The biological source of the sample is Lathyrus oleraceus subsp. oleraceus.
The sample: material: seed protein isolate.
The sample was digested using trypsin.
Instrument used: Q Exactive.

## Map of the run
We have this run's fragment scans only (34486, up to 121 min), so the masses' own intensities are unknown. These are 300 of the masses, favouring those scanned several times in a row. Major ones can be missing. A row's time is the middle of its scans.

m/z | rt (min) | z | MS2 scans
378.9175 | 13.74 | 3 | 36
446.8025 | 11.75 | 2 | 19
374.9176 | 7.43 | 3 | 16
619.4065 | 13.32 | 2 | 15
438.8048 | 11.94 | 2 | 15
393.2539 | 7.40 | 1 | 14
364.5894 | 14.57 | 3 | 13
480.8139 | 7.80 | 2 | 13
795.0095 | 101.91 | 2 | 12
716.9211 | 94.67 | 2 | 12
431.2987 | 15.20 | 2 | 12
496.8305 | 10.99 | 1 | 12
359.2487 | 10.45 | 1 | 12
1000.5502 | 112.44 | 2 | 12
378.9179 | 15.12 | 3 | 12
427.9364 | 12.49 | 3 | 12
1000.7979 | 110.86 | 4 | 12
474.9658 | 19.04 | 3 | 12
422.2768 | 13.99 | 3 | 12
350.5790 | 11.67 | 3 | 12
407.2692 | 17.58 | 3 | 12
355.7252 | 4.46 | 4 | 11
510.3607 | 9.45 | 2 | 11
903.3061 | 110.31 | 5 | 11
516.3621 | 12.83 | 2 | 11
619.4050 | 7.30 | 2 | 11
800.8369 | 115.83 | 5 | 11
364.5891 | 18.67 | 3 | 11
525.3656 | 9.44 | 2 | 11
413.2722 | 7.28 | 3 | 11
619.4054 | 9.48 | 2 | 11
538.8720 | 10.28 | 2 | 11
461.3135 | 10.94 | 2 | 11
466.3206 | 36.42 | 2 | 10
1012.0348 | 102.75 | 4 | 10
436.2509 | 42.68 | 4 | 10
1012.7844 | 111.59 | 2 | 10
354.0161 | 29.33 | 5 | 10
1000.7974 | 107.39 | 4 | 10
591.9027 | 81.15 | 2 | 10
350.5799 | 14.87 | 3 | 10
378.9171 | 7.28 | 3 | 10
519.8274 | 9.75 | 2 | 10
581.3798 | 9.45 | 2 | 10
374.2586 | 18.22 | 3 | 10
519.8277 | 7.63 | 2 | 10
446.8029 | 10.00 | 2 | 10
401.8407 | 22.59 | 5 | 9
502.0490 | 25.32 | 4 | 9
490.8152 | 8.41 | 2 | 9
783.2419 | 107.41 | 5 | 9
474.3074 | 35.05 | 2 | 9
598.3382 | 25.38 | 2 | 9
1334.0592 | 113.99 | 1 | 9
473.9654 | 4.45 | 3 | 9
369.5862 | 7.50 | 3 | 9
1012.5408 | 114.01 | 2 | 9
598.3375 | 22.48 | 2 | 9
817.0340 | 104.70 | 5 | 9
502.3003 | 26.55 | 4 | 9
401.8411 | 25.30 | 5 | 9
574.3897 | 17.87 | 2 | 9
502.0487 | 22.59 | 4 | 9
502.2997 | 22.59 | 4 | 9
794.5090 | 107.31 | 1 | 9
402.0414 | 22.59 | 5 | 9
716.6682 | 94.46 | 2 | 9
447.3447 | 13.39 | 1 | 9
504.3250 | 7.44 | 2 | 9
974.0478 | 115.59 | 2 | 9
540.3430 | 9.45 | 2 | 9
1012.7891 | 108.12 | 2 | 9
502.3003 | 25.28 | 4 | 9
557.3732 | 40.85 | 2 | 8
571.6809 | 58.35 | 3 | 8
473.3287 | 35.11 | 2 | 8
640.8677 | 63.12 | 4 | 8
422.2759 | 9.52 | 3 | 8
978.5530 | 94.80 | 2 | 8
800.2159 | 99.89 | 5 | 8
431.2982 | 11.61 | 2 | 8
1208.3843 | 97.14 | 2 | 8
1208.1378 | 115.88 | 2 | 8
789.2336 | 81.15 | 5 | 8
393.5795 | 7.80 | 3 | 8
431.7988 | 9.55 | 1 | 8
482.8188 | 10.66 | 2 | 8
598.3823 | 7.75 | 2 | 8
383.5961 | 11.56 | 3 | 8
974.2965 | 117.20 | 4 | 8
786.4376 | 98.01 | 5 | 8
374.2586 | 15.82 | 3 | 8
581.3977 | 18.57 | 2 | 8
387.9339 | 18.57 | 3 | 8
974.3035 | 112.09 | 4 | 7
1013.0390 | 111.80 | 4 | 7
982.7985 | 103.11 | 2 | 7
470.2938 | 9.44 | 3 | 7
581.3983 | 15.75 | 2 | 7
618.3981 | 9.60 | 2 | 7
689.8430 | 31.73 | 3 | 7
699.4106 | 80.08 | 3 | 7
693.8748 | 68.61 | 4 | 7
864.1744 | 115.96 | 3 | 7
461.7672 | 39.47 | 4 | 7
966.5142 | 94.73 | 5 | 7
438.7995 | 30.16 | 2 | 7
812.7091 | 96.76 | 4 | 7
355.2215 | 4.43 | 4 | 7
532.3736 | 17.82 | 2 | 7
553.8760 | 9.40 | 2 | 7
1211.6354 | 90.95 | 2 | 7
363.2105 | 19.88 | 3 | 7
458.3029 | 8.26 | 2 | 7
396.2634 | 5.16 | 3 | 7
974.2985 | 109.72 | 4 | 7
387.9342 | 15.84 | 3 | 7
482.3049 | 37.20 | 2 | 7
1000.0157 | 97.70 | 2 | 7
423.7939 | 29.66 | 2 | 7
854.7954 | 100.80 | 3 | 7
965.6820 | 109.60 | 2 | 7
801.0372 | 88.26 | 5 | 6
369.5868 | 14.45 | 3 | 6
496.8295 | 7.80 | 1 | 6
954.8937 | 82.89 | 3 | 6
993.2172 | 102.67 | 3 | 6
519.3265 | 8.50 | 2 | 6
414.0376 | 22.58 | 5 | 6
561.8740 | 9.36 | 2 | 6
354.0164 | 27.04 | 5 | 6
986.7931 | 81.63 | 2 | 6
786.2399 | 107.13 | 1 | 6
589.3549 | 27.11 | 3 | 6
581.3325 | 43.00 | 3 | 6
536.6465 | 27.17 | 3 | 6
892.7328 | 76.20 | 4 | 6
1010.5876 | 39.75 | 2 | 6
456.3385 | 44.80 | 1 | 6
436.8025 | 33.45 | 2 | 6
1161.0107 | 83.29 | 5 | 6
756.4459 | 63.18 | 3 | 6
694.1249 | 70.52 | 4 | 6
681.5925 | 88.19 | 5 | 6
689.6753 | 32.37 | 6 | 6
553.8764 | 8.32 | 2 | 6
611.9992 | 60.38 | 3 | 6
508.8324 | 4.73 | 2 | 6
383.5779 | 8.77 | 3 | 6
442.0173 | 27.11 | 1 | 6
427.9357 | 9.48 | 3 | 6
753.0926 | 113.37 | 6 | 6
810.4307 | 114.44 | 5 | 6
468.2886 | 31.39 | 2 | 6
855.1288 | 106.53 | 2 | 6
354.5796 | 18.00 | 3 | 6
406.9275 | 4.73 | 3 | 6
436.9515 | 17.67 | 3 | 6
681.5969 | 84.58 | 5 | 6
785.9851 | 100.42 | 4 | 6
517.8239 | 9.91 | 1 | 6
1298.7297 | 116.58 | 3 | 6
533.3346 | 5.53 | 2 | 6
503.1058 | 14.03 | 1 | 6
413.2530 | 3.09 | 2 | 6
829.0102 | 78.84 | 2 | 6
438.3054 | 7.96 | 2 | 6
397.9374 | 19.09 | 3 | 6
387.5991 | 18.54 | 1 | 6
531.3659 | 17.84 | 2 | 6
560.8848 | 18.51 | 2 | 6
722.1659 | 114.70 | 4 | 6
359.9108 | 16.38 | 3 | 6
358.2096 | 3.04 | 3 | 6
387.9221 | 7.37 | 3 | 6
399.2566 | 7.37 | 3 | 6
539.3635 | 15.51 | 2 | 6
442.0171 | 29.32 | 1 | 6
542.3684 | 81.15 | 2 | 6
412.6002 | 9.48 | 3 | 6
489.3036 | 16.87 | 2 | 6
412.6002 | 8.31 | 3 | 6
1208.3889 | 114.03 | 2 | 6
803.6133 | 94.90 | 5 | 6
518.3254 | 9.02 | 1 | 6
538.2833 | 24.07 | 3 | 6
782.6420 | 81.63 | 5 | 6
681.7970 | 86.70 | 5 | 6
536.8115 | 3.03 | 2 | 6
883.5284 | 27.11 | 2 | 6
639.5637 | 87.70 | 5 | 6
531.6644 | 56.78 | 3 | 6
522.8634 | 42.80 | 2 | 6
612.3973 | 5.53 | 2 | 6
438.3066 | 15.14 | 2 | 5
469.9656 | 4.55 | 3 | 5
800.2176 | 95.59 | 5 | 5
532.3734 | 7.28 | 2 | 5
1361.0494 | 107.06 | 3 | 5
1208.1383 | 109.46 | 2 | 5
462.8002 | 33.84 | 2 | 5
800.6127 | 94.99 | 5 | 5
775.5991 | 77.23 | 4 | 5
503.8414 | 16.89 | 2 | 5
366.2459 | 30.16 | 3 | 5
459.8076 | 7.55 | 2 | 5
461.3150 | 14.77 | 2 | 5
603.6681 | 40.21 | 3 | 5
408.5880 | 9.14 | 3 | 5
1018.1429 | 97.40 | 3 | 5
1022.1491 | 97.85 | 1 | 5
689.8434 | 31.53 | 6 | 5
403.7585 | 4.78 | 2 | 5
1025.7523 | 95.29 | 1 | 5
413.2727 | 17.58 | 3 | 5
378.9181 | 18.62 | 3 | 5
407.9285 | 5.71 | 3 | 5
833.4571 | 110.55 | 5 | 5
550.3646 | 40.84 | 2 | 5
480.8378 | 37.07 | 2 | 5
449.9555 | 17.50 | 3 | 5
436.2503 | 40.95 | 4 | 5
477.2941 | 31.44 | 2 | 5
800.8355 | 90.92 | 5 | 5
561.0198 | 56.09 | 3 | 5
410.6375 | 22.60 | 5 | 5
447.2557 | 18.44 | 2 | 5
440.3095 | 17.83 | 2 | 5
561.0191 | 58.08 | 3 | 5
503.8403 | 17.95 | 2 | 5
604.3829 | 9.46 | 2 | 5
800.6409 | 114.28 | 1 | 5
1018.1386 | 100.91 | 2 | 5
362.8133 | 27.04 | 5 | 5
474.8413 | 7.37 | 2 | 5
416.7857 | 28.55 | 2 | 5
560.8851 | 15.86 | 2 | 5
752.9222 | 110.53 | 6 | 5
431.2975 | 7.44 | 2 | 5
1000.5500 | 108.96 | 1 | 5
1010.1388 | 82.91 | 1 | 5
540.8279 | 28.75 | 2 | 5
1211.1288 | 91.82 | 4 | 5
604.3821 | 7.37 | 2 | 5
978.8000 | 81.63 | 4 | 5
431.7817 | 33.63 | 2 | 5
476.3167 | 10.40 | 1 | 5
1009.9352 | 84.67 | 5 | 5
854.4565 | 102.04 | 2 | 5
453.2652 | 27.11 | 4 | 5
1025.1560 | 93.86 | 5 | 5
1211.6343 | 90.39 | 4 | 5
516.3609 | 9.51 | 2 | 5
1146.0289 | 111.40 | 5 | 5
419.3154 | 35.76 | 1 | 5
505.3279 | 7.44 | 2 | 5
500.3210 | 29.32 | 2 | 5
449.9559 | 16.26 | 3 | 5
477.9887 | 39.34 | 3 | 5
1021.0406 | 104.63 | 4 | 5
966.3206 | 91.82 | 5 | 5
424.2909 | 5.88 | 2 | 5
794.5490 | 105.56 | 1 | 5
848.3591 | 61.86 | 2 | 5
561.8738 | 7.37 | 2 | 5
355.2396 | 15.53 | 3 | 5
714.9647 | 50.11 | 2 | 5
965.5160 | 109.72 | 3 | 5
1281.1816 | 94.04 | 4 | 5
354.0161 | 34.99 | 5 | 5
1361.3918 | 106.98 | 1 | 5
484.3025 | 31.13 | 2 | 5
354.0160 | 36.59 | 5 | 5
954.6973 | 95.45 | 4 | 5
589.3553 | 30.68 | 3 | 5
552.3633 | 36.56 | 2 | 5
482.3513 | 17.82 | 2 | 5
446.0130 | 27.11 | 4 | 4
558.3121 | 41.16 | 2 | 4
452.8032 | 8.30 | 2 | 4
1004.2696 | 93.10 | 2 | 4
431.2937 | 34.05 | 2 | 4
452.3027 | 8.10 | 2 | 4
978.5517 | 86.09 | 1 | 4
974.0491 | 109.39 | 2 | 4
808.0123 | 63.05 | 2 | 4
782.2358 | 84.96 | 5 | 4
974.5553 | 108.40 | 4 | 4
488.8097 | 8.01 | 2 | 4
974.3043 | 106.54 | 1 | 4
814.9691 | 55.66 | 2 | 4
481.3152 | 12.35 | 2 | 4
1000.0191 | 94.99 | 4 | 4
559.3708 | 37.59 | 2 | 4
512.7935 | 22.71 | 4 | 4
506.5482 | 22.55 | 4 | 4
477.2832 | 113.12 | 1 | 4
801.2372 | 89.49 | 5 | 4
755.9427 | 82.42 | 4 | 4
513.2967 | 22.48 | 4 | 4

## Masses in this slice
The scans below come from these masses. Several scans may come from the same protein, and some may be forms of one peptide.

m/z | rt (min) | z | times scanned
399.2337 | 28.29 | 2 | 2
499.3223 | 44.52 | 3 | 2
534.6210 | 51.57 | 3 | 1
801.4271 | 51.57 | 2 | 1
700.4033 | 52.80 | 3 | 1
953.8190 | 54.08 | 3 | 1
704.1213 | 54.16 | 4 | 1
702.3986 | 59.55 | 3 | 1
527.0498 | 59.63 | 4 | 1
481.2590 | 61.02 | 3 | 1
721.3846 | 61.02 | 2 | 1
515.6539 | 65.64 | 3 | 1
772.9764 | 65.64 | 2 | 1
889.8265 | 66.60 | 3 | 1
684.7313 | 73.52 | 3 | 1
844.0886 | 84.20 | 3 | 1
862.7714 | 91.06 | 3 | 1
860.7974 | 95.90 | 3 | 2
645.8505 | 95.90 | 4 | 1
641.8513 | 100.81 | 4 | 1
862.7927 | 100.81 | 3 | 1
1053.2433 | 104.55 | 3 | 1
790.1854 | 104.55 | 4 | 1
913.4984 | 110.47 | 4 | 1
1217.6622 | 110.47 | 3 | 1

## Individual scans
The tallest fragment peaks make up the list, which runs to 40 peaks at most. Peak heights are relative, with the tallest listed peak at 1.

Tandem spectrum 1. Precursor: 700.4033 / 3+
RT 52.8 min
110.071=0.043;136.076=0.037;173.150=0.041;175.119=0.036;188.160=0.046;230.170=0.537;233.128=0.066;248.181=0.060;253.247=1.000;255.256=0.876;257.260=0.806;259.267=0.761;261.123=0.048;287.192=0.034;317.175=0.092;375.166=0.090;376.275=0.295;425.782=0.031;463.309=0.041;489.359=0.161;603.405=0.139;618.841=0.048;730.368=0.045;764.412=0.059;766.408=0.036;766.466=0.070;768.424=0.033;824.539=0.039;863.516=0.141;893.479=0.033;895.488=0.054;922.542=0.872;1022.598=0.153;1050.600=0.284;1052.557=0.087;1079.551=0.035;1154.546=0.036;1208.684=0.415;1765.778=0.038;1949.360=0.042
Putative peptide: (tmt)-GYK(tmt)DQWPYNIK(tmt)
Match confidence: secure
Protein: Transcription initiation factor TFIID subunit 15b (KIW84_054385, A0A9D5AI85)
Interpreted peaks: imm Y = 136.08, whole tag = 230.17, b(1) = 287.19, internal-PYN = 375.17, y(1) = 376.28, y(2) = 489.36, y(3) = 603.41, b(6)²⁺ = 618.84, internal-YK(tmt)DQ = 764.41, y(4) = 766.47, y(5) = 863.52, b(4) = 922.54, a(5) = 1022.60, b(5) = 1050.60

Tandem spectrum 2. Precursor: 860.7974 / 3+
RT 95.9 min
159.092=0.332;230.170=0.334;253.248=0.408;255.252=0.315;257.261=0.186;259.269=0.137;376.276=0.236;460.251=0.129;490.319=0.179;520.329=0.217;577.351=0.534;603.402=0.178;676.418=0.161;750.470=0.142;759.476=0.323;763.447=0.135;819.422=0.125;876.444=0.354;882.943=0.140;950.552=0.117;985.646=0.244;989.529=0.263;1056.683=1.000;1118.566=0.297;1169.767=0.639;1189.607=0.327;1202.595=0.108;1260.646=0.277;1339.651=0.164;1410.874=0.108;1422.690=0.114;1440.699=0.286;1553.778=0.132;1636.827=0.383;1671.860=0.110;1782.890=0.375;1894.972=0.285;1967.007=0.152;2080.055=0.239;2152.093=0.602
Putative peptide: (tmt)-LSNQM(ox)GLEAAVEAAAEFLNK(tmt)
Match confidence: secure
Protein: pyruvate decarboxylase (KIW84_034119, A0A9D4XXQ2)
Interpreted peaks: whole tag = 230.17, y(1) = 376.28, y(2) = 490.32, y(3) = 603.40, y(4) = 750.47, b(5) = 819.42, b(6) = 876.44, y(6) = 950.55, b(7) = 989.53, b(8) = 1118.57, b(9) = 1189.61, b(10) = 1260.65

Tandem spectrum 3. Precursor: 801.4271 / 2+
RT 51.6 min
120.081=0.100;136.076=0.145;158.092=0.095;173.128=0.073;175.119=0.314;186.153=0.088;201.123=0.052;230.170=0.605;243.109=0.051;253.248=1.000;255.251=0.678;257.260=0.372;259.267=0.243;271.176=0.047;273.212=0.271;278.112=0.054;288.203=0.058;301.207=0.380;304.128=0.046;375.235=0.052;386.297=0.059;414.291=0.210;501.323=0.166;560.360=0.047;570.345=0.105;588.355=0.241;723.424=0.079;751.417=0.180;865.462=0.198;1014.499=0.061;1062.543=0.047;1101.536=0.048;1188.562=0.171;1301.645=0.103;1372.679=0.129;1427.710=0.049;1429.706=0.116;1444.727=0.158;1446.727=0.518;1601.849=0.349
Putative peptide: (tmt)-ALSSYNQSFSLR
Match confidence: secure
Protein: EF-hand domain-containing protein (KIW84_063504, A0A9D4W9P4)
Interpreted peaks: imm F = 120.08, imm Y = 136.08, y(1)-NH3 = 158.09, y(1) = 175.12, whole tag = 230.17, y(2)-NH3 = 271.18, a(1) = 273.21, y(2) = 288.20, b(1) = 301.21, y(3) = 375.24, a(2) = 386.30, b(2) = 414.29, b(3) = 501.32, a(4) = 560.36, b(4)-H2O = 570.35, b(4) = 588.36, a(5) = 723.42, b(5) = 751.42, b(6) = 865.46, y(8) = 1014.50, b(8)-H2O = 1062.54, y(9) = 1101.54, y(10) = 1188.56, y(11) = 1301.65, precursor = 1601.85

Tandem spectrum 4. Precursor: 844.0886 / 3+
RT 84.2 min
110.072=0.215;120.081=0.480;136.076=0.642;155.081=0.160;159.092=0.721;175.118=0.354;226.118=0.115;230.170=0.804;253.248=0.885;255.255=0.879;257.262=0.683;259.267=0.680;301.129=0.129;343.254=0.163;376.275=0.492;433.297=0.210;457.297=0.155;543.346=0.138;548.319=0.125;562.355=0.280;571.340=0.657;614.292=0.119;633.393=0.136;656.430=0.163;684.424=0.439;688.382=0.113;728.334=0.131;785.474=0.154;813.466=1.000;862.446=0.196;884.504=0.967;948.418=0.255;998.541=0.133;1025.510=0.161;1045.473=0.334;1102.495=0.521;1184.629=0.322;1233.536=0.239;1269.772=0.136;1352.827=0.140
Putative peptide: (tmt)-INNLEAWGGLMGPGYNYFER
Match confidence: secure
Protein: PLAT domain-containing protein 2 (KIW84_052685, A0A9D4WQN5)
Interpreted peaks: imm F = 120.08, imm Y = 136.08, internal-GP = 155.08, imm W = 159.09, y(1) = 175.12, y(3)²⁺ = 226.12, whole tag = 230.17, internal-WGG = 301.13, b(1) = 343.25, b(2) = 457.30, a(3) = 543.35, b(3) = 571.34, y(4) = 614.29, a(4) = 656.43, b(4) = 684.42, y(5) = 728.33, a(5) = 785.47, b(5) = 813.47, b(6) = 884.50, y(7) = 948.42, y(8) = 1045.47, y(9) = 1102.50, b(9) = 1184.63, y(10) = 1233.54

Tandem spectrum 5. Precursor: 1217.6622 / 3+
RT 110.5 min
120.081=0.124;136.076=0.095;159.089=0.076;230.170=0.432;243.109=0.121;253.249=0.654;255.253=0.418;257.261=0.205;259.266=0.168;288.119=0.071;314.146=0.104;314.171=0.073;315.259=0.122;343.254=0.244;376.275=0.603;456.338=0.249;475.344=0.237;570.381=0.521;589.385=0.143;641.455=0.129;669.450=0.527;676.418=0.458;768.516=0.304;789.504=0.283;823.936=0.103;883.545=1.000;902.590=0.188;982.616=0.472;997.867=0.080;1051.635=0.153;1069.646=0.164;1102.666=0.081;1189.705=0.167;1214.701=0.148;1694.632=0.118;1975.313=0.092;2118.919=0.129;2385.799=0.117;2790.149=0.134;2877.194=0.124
Putative peptide: (tmt)-ILNVVDVSYGGENGFNQAIELSAEILSNVK(tmt)
Match confidence: secure
Protein: Ethylene-responsive transcription factor 13 (KIW84_013405, A0A9D5BKB0)
Interpreted peaks: imm F = 120.08, imm Y = 136.08, whole tag = 230.17, internal-NQ = 243.11, internal-SAE = 288.12, internal-NQA = 314.15, internal-VVD = 314.17, a(1) = 315.26, b(1) = 343.25, y(1) = 376.28, b(2) = 456.34, y(2) = 475.34, b(3) = 570.38, y(3) = 589.39, a(4) = 641.46, b(4) = 669.45, y(4) = 676.42, b(5) = 768.52, y(5) = 789.50, b(6) = 883.55, y(6) = 902.59, b(7) = 982.62, b(8)-H2O = 1051.64, b(8) = 1069.65, y(8) = 1102.67, y(9) = 1189.71, b(9)-H2O = 1214.70

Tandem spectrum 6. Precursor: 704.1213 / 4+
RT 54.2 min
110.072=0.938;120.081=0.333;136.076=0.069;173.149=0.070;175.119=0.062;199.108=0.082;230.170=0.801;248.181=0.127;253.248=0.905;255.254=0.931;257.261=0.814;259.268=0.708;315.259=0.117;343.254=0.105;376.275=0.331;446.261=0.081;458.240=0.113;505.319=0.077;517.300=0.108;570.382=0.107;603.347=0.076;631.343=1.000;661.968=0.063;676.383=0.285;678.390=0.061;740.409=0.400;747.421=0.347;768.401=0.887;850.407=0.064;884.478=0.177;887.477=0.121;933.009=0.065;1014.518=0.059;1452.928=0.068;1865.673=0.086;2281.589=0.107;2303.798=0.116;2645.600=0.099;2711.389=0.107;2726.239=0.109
Putative peptide: [+229.1629]-ICANHFIIPTM[+15.9949]SVQEHAGNEK[+229.1629]
Match confidence: favoured
Other contenders: [+229.1629]-ICANHFIIP[+15.9949]TMSVQEHAGNEK[+229.1629] (outside chance)
Protein: Ran-binding protein 1 c (KIW84_065127, A0A9D4WEG6)
Interpreted peaks, assuming the first: imm H = 110.07, imm F = 120.08, internal-PT = 199.11, whole tag = 230.17, a(1) = 315.26, b(1) = 343.25, y(1) = 376.28, b(2) = 446.26, b(6)²⁺ = 458.24, y(2) = 505.32, b(3) = 517.30, a(4) = 603.35, b(4) = 631.34, y(4) = 676.38, a(5) = 740.41, y(5) = 747.42, b(5) = 768.40, y(6) = 884.48, y(16)-H2O²⁺ = 1014.52

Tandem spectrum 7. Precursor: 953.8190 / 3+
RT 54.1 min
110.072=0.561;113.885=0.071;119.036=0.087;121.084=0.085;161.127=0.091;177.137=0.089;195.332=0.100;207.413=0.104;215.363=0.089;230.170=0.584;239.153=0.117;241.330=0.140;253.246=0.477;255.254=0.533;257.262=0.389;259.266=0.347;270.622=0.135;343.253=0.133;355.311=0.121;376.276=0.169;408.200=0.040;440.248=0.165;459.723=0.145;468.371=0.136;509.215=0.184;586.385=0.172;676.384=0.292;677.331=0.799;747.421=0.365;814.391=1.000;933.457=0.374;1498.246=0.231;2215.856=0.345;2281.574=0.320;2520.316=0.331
Putative peptide: [+229.1629]-IC[+45.9877]ANHFIIPTM[+15.9949]SVQEHAGNEK[+229.1629]
Match confidence: probable
Protein: Ran-binding protein 1 c (KIW84_065127, A0A9D4WEG6)
Interpreted peaks: imm H = 110.07, whole tag = 230.17, b(1) = 343.25, y(1) = 376.28, y(4) = 676.38, b(4) = 677.33, y(5) = 747.42, b(5) = 814.39

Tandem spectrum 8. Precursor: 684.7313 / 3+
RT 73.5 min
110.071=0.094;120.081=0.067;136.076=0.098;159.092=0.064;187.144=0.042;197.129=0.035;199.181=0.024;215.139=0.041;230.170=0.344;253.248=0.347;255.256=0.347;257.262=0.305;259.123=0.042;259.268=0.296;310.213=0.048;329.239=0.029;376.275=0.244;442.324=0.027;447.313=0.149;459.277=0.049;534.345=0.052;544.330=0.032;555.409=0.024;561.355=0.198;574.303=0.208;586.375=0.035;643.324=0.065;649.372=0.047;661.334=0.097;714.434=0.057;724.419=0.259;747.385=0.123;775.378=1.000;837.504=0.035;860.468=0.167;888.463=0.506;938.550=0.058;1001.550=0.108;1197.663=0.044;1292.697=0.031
Putative peptide: (tmt)-AGTDSNIILTLYNAK(tmt)
Match confidence: secure
Protein: PLAT domain-containing protein 2 (KIW84_052685, A0A9D4WQN5)
Interpreted peaks: imm Y = 136.08, internal-LT-CO = 187.14, internal-LT-H2O = 197.13, internal-LT = 215.14, whole tag = 230.17, y(1) = 376.28, y(2) = 447.31, b(3) = 459.28, y(3)-NH3 = 544.33, y(3) = 561.36, b(4) = 574.30, b(5)-H2O = 643.32, b(5) = 661.33, y(4) = 724.42, a(6) = 747.39, b(6) = 775.38, y(5) = 837.50, a(7) = 860.47, b(7) = 888.46, y(6) = 938.55, b(8) = 1001.55, b(10)-H2O = 1197.66
Apparently also in the isolation window: (tmt)-VVSAAGWTATHYATQLTVDGTK(tmt), 4+, precursor 684.63. Ions: y(3) = 534.35, b(4) = 586.38, y(4) = 649.37, b(6) = 714.43

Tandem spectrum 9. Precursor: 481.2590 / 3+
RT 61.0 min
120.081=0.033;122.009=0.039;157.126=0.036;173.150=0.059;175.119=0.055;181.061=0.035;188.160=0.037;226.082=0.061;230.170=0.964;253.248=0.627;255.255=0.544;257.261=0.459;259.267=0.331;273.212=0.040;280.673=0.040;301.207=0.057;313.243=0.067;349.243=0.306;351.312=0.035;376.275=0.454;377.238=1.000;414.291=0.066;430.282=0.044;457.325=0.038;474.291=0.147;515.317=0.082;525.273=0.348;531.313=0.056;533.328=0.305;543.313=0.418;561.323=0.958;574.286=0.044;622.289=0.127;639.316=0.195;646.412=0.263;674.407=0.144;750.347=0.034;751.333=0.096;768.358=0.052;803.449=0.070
Putative peptide: [+229.1629]-FPSIENC[+45.9877]K[+229.1629]
Match confidence: probable
Protein: Ran-binding protein 1 c (KIW84_065127, A0A9D4WEG6)
Interpreted peaks: imm F = 120.08, whole tag = 230.17, a(1) = 349.24, y(1) = 376.28, b(1) = 377.24, b(2) = 474.29, y(2) = 525.27, a(3) = 533.33, b(3)-H2O = 543.31, b(3) = 561.32, y(3)-NH3 = 622.29, y(3) = 639.32, a(4) = 646.41, b(4) = 674.41, y(4)-H2O = 750.35, y(4)-NH3 = 751.33, y(4) = 768.36, b(5) = 803.45

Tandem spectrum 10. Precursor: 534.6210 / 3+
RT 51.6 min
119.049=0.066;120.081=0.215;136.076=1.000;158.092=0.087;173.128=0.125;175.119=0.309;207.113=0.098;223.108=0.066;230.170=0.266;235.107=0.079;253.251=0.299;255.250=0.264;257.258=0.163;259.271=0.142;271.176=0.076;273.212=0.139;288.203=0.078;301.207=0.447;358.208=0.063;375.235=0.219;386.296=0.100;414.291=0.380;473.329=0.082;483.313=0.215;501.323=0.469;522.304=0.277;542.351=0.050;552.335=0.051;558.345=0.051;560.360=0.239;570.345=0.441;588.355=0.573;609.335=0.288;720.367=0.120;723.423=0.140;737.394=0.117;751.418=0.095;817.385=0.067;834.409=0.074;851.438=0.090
The same neutral mass as scan 3, at another charge and at about the same time. Recurring here: scan 3's b(1), b(2), b(3), b(4), b(5), y(1), y(2) and y(3).
Putative peptide: (tmt)-ALSSYNQSFSLR
Match confidence: secure
Protein: EF-hand domain-containing protein (KIW84_063504, A0A9D4W9P4)
Interpreted peaks: imm F = 120.08, imm Y = 136.08, y(1)-NH3 = 158.09, y(1) = 175.12, internal-SF-CO = 207.11, whole tag = 230.17, internal-SF = 235.11, y(2)-NH3 = 271.18, a(1) = 273.21, y(2) = 288.20, b(1) = 301.21, y(3)-NH3 = 358.21, y(3) = 375.24, a(2) = 386.30, b(2) = 414.29, a(3) = 473.33, b(3)-H2O = 483.31, b(3) = 501.32, y(4) = 522.30, a(4) = 560.36, b(4)-H2O = 570.35, b(4) = 588.36, y(5) = 609.34, y(6)-NH3 = 720.37, a(5) = 723.42, y(6) = 737.39, b(5) = 751.42, y(7)-NH3 = 834.41, y(7) = 851.44

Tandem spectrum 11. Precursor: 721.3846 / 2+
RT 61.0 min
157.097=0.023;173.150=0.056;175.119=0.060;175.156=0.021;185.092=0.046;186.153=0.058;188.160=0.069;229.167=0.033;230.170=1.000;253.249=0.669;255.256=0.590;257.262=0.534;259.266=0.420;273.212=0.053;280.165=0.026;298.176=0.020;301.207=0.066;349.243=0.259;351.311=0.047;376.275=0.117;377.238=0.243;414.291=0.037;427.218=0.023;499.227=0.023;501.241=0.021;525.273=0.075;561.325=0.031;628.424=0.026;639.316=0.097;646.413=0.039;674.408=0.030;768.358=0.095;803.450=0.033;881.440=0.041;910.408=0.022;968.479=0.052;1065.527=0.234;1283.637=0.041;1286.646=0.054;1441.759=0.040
Same neutral mass as scan 9, at another charge and at about the same time. The peaks in common include that scan's b(1), b(3), b(4), b(5), y(1), y(2), y(3) and y(4).
Putative peptide: [+229.1629]-FPSIENC[+45.9877]K[+229.1629]
Match confidence: probable
Protein: Ran-binding protein 1 c (KIW84_065127, A0A9D4WEG6)
Interpreted peaks: whole tag = 230.17, internal-PSI-H2O = 280.17, internal-PSI = 298.18, a(1) = 349.24, y(1) = 376.28, b(1) = 377.24, internal-PSIE = 427.22, y(2) = 525.27, b(3) = 561.33, y(3) = 639.32, a(4) = 646.41, b(4) = 674.41, y(4) = 768.36, b(5) = 803.45, y(5) = 881.44, y(6) = 968.48, y(7) = 1065.53, precursor = 1441.76

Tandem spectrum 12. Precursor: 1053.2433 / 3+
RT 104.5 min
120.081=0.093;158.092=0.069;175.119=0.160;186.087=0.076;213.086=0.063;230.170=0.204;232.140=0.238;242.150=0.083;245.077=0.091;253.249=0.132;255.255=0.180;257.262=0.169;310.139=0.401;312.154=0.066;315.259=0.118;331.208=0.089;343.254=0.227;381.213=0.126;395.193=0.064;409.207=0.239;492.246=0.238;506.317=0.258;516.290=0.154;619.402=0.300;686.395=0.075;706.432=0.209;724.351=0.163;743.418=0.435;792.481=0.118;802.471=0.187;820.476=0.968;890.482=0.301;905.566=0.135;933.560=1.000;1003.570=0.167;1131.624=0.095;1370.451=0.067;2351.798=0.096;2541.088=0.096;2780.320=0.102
Putative peptide: (tmt)-IYISNLPPDVTVDELQQLFGGIGQVGR
Match confidence: secure
Protein: Transcription initiation factor TFIID subunit 15b (KIW84_054385, A0A9D5AI85)
Interpreted peaks: imm F = 120.08, y(1)-NH3 = 158.09, y(1) = 175.12, internal-GQ = 186.09, internal-PD = 213.09, whole tag = 230.17, y(2) = 232.14, internal-LQ = 242.15, internal-DE = 245.08, internal-PPD = 310.14, internal-PDV = 312.15, a(1) = 315.26, y(3) = 331.21, b(1) = 343.25, internal-PPDV = 409.21, b(2) = 506.32, y(5) = 516.29, b(3) = 619.40, y(7) = 686.40, b(4) = 706.43, y(8) = 743.42, a(5) = 792.48, b(5)-H2O = 802.47, b(5) = 820.48, y(9) = 890.48, a(6) = 905.57, b(6) = 933.56, y(10) = 1003.57, y(11) = 1131.62

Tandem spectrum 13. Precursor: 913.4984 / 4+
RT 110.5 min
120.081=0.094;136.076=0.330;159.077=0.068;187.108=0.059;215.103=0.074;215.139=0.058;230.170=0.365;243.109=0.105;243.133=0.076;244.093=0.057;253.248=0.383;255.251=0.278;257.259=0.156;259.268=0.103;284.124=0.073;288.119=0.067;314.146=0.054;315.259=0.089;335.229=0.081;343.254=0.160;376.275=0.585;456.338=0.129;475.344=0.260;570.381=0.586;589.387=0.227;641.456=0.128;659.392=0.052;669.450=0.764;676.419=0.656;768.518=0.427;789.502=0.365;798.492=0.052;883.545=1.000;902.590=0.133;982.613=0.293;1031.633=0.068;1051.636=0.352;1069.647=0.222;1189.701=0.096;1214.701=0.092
Same neutral mass as scan 5, in a different charge state and at about the same time. Shared peaks include scan 5's b(8), y(1), y(2), y(3), y(4), y(5), y(6) and y(9).
Putative peptide: (tmt)-ILNVVDVSYGGENGFNQAIELSAEILSNVK(tmt)
Match confidence: secure
Protein: Ethylene-responsive transcription factor 13 (KIW84_013405, A0A9D5BKB0)
Interpreted peaks: imm F = 120.08, imm Y = 136.08, internal-SA = 159.08, internal-VS = 187.11, internal-VD = 215.10, internal-IE-CO = 215.14, whole tag = 230.17, internal-NQ = 243.11, internal-IE = 243.13, internal-EN = 244.09, internal-SAE = 288.12, internal-NQA = 314.15, a(1) = 315.26, b(1) = 343.25, y(1) = 376.28, b(2) = 456.34, y(2) = 475.34, b(3) = 570.38, y(3) = 589.39, a(4) = 641.46, y(4)-NH3 = 659.39, b(4) = 669.45, y(4) = 676.42, b(5) = 768.52, y(5) = 789.50, b(6) = 883.55, y(6) = 902.59, b(7) = 982.61, y(7) = 1031.63, b(8)-H2O = 1051.64, b(8) = 1069.65, y(9) = 1189.70, b(9)-H2O = 1214.70

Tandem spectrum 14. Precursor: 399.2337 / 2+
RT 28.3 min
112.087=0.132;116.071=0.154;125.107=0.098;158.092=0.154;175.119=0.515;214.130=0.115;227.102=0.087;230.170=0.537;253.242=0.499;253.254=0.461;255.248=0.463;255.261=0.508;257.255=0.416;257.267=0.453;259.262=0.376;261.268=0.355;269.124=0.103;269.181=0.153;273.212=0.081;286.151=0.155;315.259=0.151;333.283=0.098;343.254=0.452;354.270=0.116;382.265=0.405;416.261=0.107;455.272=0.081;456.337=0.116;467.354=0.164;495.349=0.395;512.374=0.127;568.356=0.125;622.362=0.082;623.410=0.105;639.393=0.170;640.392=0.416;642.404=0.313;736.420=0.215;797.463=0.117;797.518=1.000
Putative peptide: unknown

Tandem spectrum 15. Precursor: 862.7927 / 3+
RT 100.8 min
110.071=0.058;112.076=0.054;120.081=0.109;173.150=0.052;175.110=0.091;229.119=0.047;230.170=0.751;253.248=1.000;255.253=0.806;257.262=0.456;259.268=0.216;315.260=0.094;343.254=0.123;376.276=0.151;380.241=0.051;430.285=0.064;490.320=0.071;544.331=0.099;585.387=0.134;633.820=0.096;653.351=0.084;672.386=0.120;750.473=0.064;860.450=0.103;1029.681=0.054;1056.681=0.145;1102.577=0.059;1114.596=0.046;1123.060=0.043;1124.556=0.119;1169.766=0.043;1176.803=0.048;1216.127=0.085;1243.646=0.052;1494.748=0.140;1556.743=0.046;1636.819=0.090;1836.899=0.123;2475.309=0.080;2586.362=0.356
Against scan 2, the neutral mass is about 5.99 Da heavier. Shared peaks include that scan's y(1), y(2) and y(4).
Putative peptide: (tmt)-LSNQMGLEAAVEAAAEFLNK(tmt) + a sodium ion in place of a proton (+21.982 Da) (site open)
Match confidence: probable
Protein: pyruvate decarboxylase (KIW84_034119, A0A9D4XXQ2)
Interpreted peaks: imm F = 120.08, whole tag = 230.17, a(1) = 315.26, b(1) = 343.25, y(1) = 376.28, b(2) = 430.29, y(2) = 490.32, b(3) = 544.33, b(4) = 672.39, y(4) = 750.47, b(6) = 860.45, b(8) = 1102.58, y(9) = 1243.65, b(12) = 1494.75, b(14) = 1636.82, b(16) = 1836.90, precursor = 2586.36

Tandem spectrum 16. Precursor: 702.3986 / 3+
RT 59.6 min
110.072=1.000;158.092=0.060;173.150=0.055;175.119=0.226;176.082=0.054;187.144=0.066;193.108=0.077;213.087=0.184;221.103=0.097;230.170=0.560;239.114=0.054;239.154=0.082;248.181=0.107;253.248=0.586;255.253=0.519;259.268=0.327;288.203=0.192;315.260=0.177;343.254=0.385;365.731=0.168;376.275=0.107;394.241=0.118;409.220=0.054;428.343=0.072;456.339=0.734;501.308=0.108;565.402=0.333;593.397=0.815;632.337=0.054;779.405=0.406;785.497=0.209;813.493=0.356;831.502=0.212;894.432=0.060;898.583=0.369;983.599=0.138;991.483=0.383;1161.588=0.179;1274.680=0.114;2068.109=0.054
Putative peptide: (tmt)-ILHHTIGLPDFSQELR
Match confidence: secure
Protein: pyruvate decarboxylase (KIW84_034119, A0A9D4XXQ2)
Interpreted peaks: imm H = 110.07, y(1)-NH3 = 158.09, y(1) = 175.12, internal-PD = 213.09, internal-HT-H2O = 221.10, whole tag = 230.17, internal-HT = 239.11, y(2) = 288.20, a(1) = 315.26, b(1) = 343.25, b(4)²⁺ = 365.73, internal-HTIG = 409.22, a(2) = 428.34, b(2) = 456.34, b(7)²⁺ = 501.31, a(3) = 565.40, b(3) = 593.40, y(5) = 632.34, y(6) = 779.41, b(5)-H2O = 813.49, b(5) = 831.50, y(7) = 894.43, b(7)-H2O = 983.60, y(8) = 991.48, y(10) = 1161.59, y(11) = 1274.68

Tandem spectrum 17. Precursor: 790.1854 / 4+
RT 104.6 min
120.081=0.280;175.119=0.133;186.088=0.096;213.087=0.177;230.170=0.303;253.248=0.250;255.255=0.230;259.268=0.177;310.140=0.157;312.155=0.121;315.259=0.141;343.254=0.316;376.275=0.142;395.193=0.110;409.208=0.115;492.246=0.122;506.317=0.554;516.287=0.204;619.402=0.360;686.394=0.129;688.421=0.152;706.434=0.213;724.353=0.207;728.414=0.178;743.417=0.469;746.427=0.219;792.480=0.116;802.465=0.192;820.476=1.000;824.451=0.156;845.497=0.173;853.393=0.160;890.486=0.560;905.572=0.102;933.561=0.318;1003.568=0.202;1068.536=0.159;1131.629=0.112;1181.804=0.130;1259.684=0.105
The same neutral mass as scan 12, at another charge and at about the same time. The peaks in common include scan 12's b(6), y(1), y(5), y(7), y(8), y(9), y(10) and y(11).
Putative peptide: (tmt)-IYISNLPPDVTVDELQQLFGGIGQVGR
Match confidence: secure
Protein: Transcription initiation factor TFIID subunit 15b (KIW84_054385, A0A9D5AI85)
Interpreted peaks: imm F = 120.08, y(1) = 175.12, internal-GQ = 186.09, internal-PD = 213.09, whole tag = 230.17, internal-PPD = 310.14, internal-PDV = 312.16, a(1) = 315.26, b(1) = 343.25, internal-PPDV = 409.21, b(2) = 506.32, y(5) = 516.29, b(3) = 619.40, y(7) = 686.39, b(4)-H2O = 688.42, b(4) = 706.43, y(8) = 743.42, a(5) = 792.48, b(5)-H2O = 802.47, b(5) = 820.48, y(9) = 890.49, a(6) = 905.57, b(6) = 933.56, y(10) = 1003.57, y(11) = 1131.63, y(12) = 1259.68

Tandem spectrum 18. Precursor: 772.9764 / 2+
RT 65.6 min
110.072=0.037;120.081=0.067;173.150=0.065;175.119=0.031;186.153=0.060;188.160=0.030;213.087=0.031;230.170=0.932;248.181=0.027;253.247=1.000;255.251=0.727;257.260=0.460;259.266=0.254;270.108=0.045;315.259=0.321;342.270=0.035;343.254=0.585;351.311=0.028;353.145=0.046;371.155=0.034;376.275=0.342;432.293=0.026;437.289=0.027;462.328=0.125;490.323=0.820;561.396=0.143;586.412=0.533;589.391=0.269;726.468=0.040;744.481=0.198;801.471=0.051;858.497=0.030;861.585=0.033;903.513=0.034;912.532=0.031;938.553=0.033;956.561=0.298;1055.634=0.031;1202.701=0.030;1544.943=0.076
Putative peptide: (tmt)-IFVPDGTPLK(tmt)
Match confidence: secure
Protein: pyruvate decarboxylase (KIW84_034119, A0A9D4XXQ2)
Interpreted peaks: imm F = 120.08, internal-PD = 213.09, whole tag = 230.17, internal-PDG = 270.11, a(1) = 315.26, b(1) = 343.25, internal-PDGT = 371.16, y(1) = 376.28, a(2) = 462.33, b(2) = 490.32, a(3) = 561.40, y(3) = 586.41, b(3) = 589.39, y(5)-H2O = 726.47, y(5) = 744.48, b(5) = 801.47, b(6) = 858.50, y(7)-H2O = 938.55, y(7) = 956.56, y(8) = 1055.63, y(9) = 1202.70, precursor = 1544.94

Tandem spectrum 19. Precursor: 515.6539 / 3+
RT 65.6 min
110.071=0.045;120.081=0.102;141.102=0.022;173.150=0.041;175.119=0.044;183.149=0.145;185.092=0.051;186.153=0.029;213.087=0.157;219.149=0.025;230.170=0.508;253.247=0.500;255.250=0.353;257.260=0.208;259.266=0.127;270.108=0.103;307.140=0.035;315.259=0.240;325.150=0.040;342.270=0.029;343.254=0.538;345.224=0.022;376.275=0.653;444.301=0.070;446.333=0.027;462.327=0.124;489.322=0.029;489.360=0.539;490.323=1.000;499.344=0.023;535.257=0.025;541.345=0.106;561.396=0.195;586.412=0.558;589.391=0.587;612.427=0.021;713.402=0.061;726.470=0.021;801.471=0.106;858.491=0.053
The same neutral mass as scan 18, at another charge and at about the same time. Shared peaks include scan 18's b(1), b(2), b(3), b(5), b(6), y(1) and y(3).
Putative peptide: (tmt)-IFVPDGTPLK(tmt)
Match confidence: secure
Protein: pyruvate decarboxylase (KIW84_034119, A0A9D4XXQ2)
Interpreted peaks: imm F = 120.08, internal-PD-CO = 185.09, internal-PD = 213.09, whole tag = 230.17, internal-PDG = 270.11, a(1) = 315.26, b(1) = 343.25, y(1) = 376.28, a(2) = 462.33, y(2) = 489.36, b(2) = 490.32, a(3) = 561.40, y(3) = 586.41, b(3) = 589.39, y(5)-H2O = 726.47, b(5) = 801.47, b(6) = 858.49

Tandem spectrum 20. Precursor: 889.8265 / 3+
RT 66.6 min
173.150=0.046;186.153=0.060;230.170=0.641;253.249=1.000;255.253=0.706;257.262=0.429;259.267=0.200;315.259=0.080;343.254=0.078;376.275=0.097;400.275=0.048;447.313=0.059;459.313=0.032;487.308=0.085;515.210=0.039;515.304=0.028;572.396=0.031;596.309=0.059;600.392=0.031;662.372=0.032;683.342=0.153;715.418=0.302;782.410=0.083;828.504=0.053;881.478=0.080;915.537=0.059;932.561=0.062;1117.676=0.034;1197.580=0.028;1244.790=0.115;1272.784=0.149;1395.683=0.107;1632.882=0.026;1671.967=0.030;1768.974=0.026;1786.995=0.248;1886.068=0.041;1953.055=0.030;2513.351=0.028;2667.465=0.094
Putative peptide: [+229.1629]-LGSLDLSK[+229.1629]PTSNDVVSC[+45.9877]AK[+229.1629]
Match confidence: probable
Protein: pyruvate decarboxylase (KIW84_034119, A0A9D4XXQ2)
Interpreted peaks: whole tag = 230.17, a(1) = 315.26, b(1) = 343.25, y(1) = 376.28, b(2) = 400.28, y(2) = 447.31, a(3) = 459.31, b(3) = 487.31, internal-PTSND = 515.21, a(4) = 572.40, y(3) = 596.31, b(4) = 600.39, y(4) = 683.34, b(5) = 715.42, y(5) = 782.41, b(6) = 828.50, y(6) = 881.48, b(7) = 915.54, y(9) = 1197.58, a(8) = 1244.79, b(8) = 1272.78, y(11) = 1395.68, b(12) = 1671.97, b(13)-H2O = 1768.97, b(13) = 1787.00, b(14) = 1886.07, y(14) = 1953.06, precursor = 2667.47

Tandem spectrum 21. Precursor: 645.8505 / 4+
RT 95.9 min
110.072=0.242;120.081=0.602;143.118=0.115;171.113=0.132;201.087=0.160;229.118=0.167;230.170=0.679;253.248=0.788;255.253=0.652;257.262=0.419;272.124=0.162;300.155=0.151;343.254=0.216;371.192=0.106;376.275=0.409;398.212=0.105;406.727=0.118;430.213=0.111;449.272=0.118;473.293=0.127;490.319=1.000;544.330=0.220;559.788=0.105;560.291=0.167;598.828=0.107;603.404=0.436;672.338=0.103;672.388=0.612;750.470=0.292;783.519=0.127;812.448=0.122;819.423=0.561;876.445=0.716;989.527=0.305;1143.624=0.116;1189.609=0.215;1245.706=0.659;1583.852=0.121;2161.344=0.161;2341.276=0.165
Same neutral mass as scan 2, at another charge and at about the same time. Shared peaks include that scan's b(5), b(6), b(7), b(9), y(1), y(2), y(3) and y(4).
Putative peptide: (tmt)-LSNQM(ox)GLEAAVEAAAEFLNK(tmt)
Match confidence: secure
Protein: pyruvate decarboxylase (KIW84_034119, A0A9D4XXQ2)
Interpreted peaks: imm F = 120.08, internal-GL-CO = 143.12, internal-GL = 171.11, internal-EA = 201.09, internal-VE = 229.12, whole tag = 230.17, internal-EAA = 272.12, internal-GLE = 300.16, b(1) = 343.25, internal-GLEA = 371.19, y(1) = 376.28, y(2)-NH3 = 473.29, y(2) = 490.32, b(3) = 544.33, y(19)⁴⁺ = 560.29, y(3) = 603.40, b(4) = 672.39, y(4) = 750.47, b(6)-CH4SO = 812.45, b(5) = 819.42, b(6) = 876.45, b(7) = 989.53, b(9) = 1189.61

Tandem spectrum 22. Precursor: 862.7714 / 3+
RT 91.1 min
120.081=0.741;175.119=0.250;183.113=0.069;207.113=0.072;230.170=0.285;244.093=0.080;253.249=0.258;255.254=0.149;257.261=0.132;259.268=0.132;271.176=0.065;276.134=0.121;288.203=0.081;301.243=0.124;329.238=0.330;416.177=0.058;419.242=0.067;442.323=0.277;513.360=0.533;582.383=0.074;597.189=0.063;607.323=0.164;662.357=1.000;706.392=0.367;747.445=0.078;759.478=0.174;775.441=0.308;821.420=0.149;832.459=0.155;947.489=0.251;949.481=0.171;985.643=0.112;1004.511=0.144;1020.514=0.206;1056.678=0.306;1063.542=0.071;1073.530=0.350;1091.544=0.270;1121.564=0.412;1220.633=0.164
Putative peptide: [+229.1629]-VIAC[+45.9877]IGDGSFQVTAQDVSTMLR
Match confidence: probable
Protein: pyruvate decarboxylase (KIW84_034119, A0A9D4XXQ2)
Interpreted peaks: imm F = 120.08, y(1) = 175.12, whole tag = 230.17, internal-QD = 244.09, y(2)-NH3 = 271.18, internal-FQ = 276.13, y(2) = 288.20, a(1) = 301.24, b(1) = 329.24, internal-TAQD = 416.18, y(3) = 419.24, b(2) = 442.32, b(3) = 513.36, y(5) = 607.32, b(4) = 662.36, y(6) = 706.39, a(5) = 747.45, b(5) = 775.44, y(7) = 821.42, b(6) = 832.46, b(7) = 947.49, y(8) = 949.48, b(8) = 1004.51, y(9) = 1020.51, a(9) = 1063.54, b(9)-H2O = 1073.53, b(9) = 1091.54, y(10) = 1121.56, y(11) = 1220.63

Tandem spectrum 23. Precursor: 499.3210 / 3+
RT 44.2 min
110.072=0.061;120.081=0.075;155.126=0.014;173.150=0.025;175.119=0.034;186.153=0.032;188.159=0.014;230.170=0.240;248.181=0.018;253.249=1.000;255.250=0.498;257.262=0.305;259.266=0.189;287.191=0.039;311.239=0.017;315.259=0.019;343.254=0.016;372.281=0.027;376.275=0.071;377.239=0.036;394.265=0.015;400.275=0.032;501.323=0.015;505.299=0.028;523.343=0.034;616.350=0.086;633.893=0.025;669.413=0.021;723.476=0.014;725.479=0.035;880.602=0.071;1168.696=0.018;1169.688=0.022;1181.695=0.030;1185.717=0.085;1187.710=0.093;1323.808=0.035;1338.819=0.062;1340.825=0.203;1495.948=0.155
Putative peptide: (tmt)-GLTDK(tmt)FK(tmt)
Match confidence: probable
Protein: EF-hand domain-containing protein (KIW84_063504, A0A9D4W9P4)
Interpreted peaks: imm F = 120.08, whole tag = 230.17, b(1) = 287.19, a(2) = 372.28, y(1) = 376.28, b(2) = 400.28, b(3) = 501.32, y(2) = 523.34, b(4) = 616.35, y(3) = 880.60, precursor = 1495.95

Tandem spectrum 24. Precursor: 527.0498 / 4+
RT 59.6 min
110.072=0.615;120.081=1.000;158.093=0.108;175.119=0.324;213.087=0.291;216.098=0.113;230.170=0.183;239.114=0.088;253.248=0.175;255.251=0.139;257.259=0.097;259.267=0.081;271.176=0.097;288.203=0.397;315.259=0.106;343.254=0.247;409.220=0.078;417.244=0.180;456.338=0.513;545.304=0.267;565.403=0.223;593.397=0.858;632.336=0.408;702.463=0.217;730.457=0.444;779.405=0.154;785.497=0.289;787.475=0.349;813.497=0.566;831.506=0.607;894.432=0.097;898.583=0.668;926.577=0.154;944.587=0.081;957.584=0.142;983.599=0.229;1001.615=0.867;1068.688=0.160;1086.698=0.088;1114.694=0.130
The same neutral mass as scan 16, at another charge and at about the same time. The peaks in common include that scan's b(2), b(3), b(5), y(1), y(2), y(5), y(6) and y(7).
Putative peptide: (tmt)-ILHHTIGLPDFSQELR
Match confidence: secure
Protein: pyruvate decarboxylase (KIW84_034119, A0A9D4XXQ2)
Interpreted peaks: imm H = 110.07, imm F = 120.08, y(1)-NH3 = 158.09, y(1) = 175.12, internal-PD = 213.09, internal-SQ = 216.10, whole tag = 230.17, internal-HT = 239.11, y(2)-NH3 = 271.18, y(2) = 288.20, a(1) = 315.26, b(1) = 343.25, internal-HTIG = 409.22, y(3) = 417.24, b(2) = 456.34, y(4) = 545.30, a(3) = 565.40, b(3) = 593.40, y(5) = 632.34, a(4) = 702.46, b(4) = 730.46, y(6) = 779.41, b(5)-H2O = 813.50, b(5) = 831.51, y(7) = 894.43, b(6)-H2O = 926.58, b(6) = 944.59, b(7)-H2O = 983.60, b(7) = 1001.62, a(8) = 1086.70, b(8) = 1114.69

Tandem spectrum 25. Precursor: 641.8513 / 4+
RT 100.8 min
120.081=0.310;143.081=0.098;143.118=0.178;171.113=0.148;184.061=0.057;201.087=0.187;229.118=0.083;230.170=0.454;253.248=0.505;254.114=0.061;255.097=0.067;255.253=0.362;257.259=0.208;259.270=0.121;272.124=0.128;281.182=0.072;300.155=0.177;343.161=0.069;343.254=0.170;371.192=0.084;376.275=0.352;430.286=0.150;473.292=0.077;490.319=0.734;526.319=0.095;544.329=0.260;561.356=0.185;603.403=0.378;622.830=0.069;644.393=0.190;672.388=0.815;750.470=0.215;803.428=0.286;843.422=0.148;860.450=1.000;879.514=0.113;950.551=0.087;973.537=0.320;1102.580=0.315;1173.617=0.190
Relative to scan 2, the neutral mass is about 15.99 Da lighter. Recurring here: scan 2's y(1), y(2), y(3), y(4) and y(6). Moved by the same mass: that scan's b(5) to 803.43, b(6) to 860.45, b(7) to 973.54, b(8) to 1102.58, b(9) to 1173.62.
Putative peptide: (tmt)-LSNQMGLEAAVEAAAEFLNK(tmt)
Match confidence: secure
Protein: pyruvate decarboxylase (KIW84_034119, A0A9D4XXQ2)
Interpreted peaks: imm F = 120.08, internal-AA = 143.08, internal-GL-CO = 143.12, internal-GL = 171.11, internal-EA = 201.09, internal-VE = 229.12, whole tag = 230.17, internal-EAA-H2O = 254.11, internal-EAA = 272.12, internal-GLE = 300.16, internal-EAAA = 343.16, b(1) = 343.25, internal-GLEA = 371.19, y(1) = 376.28, b(2) = 430.29, y(2)-NH3 = 473.29, y(2) = 490.32, b(3)-H2O = 526.32, b(3) = 544.33, y(3) = 603.40, a(4) = 644.39, b(4) = 672.39, y(4) = 750.47, b(5) = 803.43, b(6)-NH3 = 843.42, b(6) = 860.45, y(5) = 879.51, y(6) = 950.55, b(7) = 973.54, b(8) = 1102.58, b(9) = 1173.62

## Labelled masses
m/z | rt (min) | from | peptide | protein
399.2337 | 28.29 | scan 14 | not assigned | -
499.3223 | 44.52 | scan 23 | (tmt)-GLTDK(tmt)FK(tmt) | EF-hand domain-containing protein (A0A9D4W9P4)
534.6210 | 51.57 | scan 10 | (tmt)-ALSSYNQSFSLR | EF-hand domain-containing protein (A0A9D4W9P4)
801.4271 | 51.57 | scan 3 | (tmt)-ALSSYNQSFSLR | EF-hand domain-containing protein (A0A9D4W9P4)
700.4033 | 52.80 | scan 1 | (tmt)-GYK(tmt)DQWPYNIK(tmt) | Transcription initiation factor TFIID subunit 15b (A0A9D5AI85)
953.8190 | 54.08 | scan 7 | [+229.1629]-IC[+45.9877]ANHFIIPTM[+15.9949]SVQEHAGNEK[+229.1629] | Ran-binding protein 1 c (A0A9D4WEG6)
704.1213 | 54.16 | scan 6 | [+229.1629]-ICANHFIIPTM[+15.9949]SVQEHAGNEK[+229.1629] (site uncertain) | Ran-binding protein 1 c (A0A9D4WEG6)
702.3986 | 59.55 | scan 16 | (tmt)-ILHHTIGLPDFSQELR | pyruvate decarboxylase (A0A9D4XXQ2)
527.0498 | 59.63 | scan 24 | (tmt)-ILHHTIGLPDFSQELR | pyruvate decarboxylase (A0A9D4XXQ2)
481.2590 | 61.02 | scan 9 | [+229.1629]-FPSIENC[+45.9877]K[+229.1629] | Ran-binding protein 1 c (A0A9D4WEG6)
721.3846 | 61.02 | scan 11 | [+229.1629]-FPSIENC[+45.9877]K[+229.1629] | Ran-binding protein 1 c (A0A9D4WEG6)
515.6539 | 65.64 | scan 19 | (tmt)-IFVPDGTPLK(tmt) | pyruvate decarboxylase (A0A9D4XXQ2)
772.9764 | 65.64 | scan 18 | (tmt)-IFVPDGTPLK(tmt) | pyruvate decarboxylase (A0A9D4XXQ2)
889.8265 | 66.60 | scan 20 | [+229.1629]-LGSLDLSK[+229.1629]PTSNDVVSC[+45.9877]AK[+229.1629] | pyruvate decarboxylase (A0A9D4XXQ2)
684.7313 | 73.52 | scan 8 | (tmt)-AGTDSNIILTLYNAK(tmt) | PLAT domain-containing protein 2 (A0A9D4WQN5)
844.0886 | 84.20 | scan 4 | (tmt)-INNLEAWGGLMGPGYNYFER | PLAT domain-containing protein 2 (A0A9D4WQN5)
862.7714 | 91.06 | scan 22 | [+229.1629]-VIAC[+45.9877]IGDGSFQVTAQDVSTMLR | pyruvate decarboxylase (A0A9D4XXQ2)
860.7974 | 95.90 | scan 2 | (tmt)-LSNQM(ox)GLEAAVEAAAEFLNK(tmt) | pyruvate decarboxylase (A0A9D4XXQ2)
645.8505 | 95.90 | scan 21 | (tmt)-LSNQM(ox)GLEAAVEAAAEFLNK(tmt) | pyruvate decarboxylase (A0A9D4XXQ2)
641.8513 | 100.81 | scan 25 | (tmt)-LSNQMGLEAAVEAAAEFLNK(tmt) | pyruvate decarboxylase (A0A9D4XXQ2)
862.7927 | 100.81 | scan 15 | (tmt)-LSNQMGLEAAVEAAAEFLNK(tmt) plus a sodium ion in place of a proton (+21.982 Da), site not determined | pyruvate decarboxylase (A0A9D4XXQ2)
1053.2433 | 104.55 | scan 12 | (tmt)-IYISNLPPDVTVDELQQLFGGIGQVGR | Transcription initiation factor TFIID subunit 15b (A0A9D5AI85)
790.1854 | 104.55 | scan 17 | (tmt)-IYISNLPPDVTVDELQQLFGGIGQVGR | Transcription initiation factor TFIID subunit 15b (A0A9D5AI85)
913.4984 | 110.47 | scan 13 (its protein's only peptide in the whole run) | (tmt)-ILNVVDVSYGGENGFNQAIELSAEILSNVK(tmt) | Ethylene-responsive transcription factor 13 (A0A9D5BKB0) (rests on one peptide)
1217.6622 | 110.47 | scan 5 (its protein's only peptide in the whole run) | (tmt)-ILNVVDVSYGGENGFNQAIELSAEILSNVK(tmt) | Ethylene-responsive transcription factor 13 (A0A9D5BKB0) (rests on one peptide)

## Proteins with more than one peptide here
- Scans 1, 12 and 17: 2 peptides of Transcription initiation factor TFIID subunit 15b (KIW84_054385, A0A9D5AI85). These scans cover residues 356-382 and 388-398 of its 488 residues.
- Scans 2, 15, 16, 18, 19, 20, 21, 22, 24 and 25: 5 peptides of pyruvate decarboxylase (KIW84_034119, A0A9D4XXQ2). These scans cover residues 5-23, 152-167, 232-251, 392-401 and 477-498 of its 606 residues.
- Scans 3, 10 and 23: 2 peptides of EF-hand domain-containing protein (KIW84_063504, A0A9D4W9P4). These scans cover residues 167-178 and 277-283 of its 310 residues.
- Scans 4 and 8: 2 peptides of PLAT domain-containing protein 2 (KIW84_052685, A0A9D4WQN5). These scans cover residues 42-56 and 62-81 of its 193 residues.
- Scans 6, 7, 9 and 11: 2 peptides of Ran-binding protein 1 c (KIW84_065127, A0A9D4WEG6). These scans cover residues 94-114 and 137-144 of its 221 residues.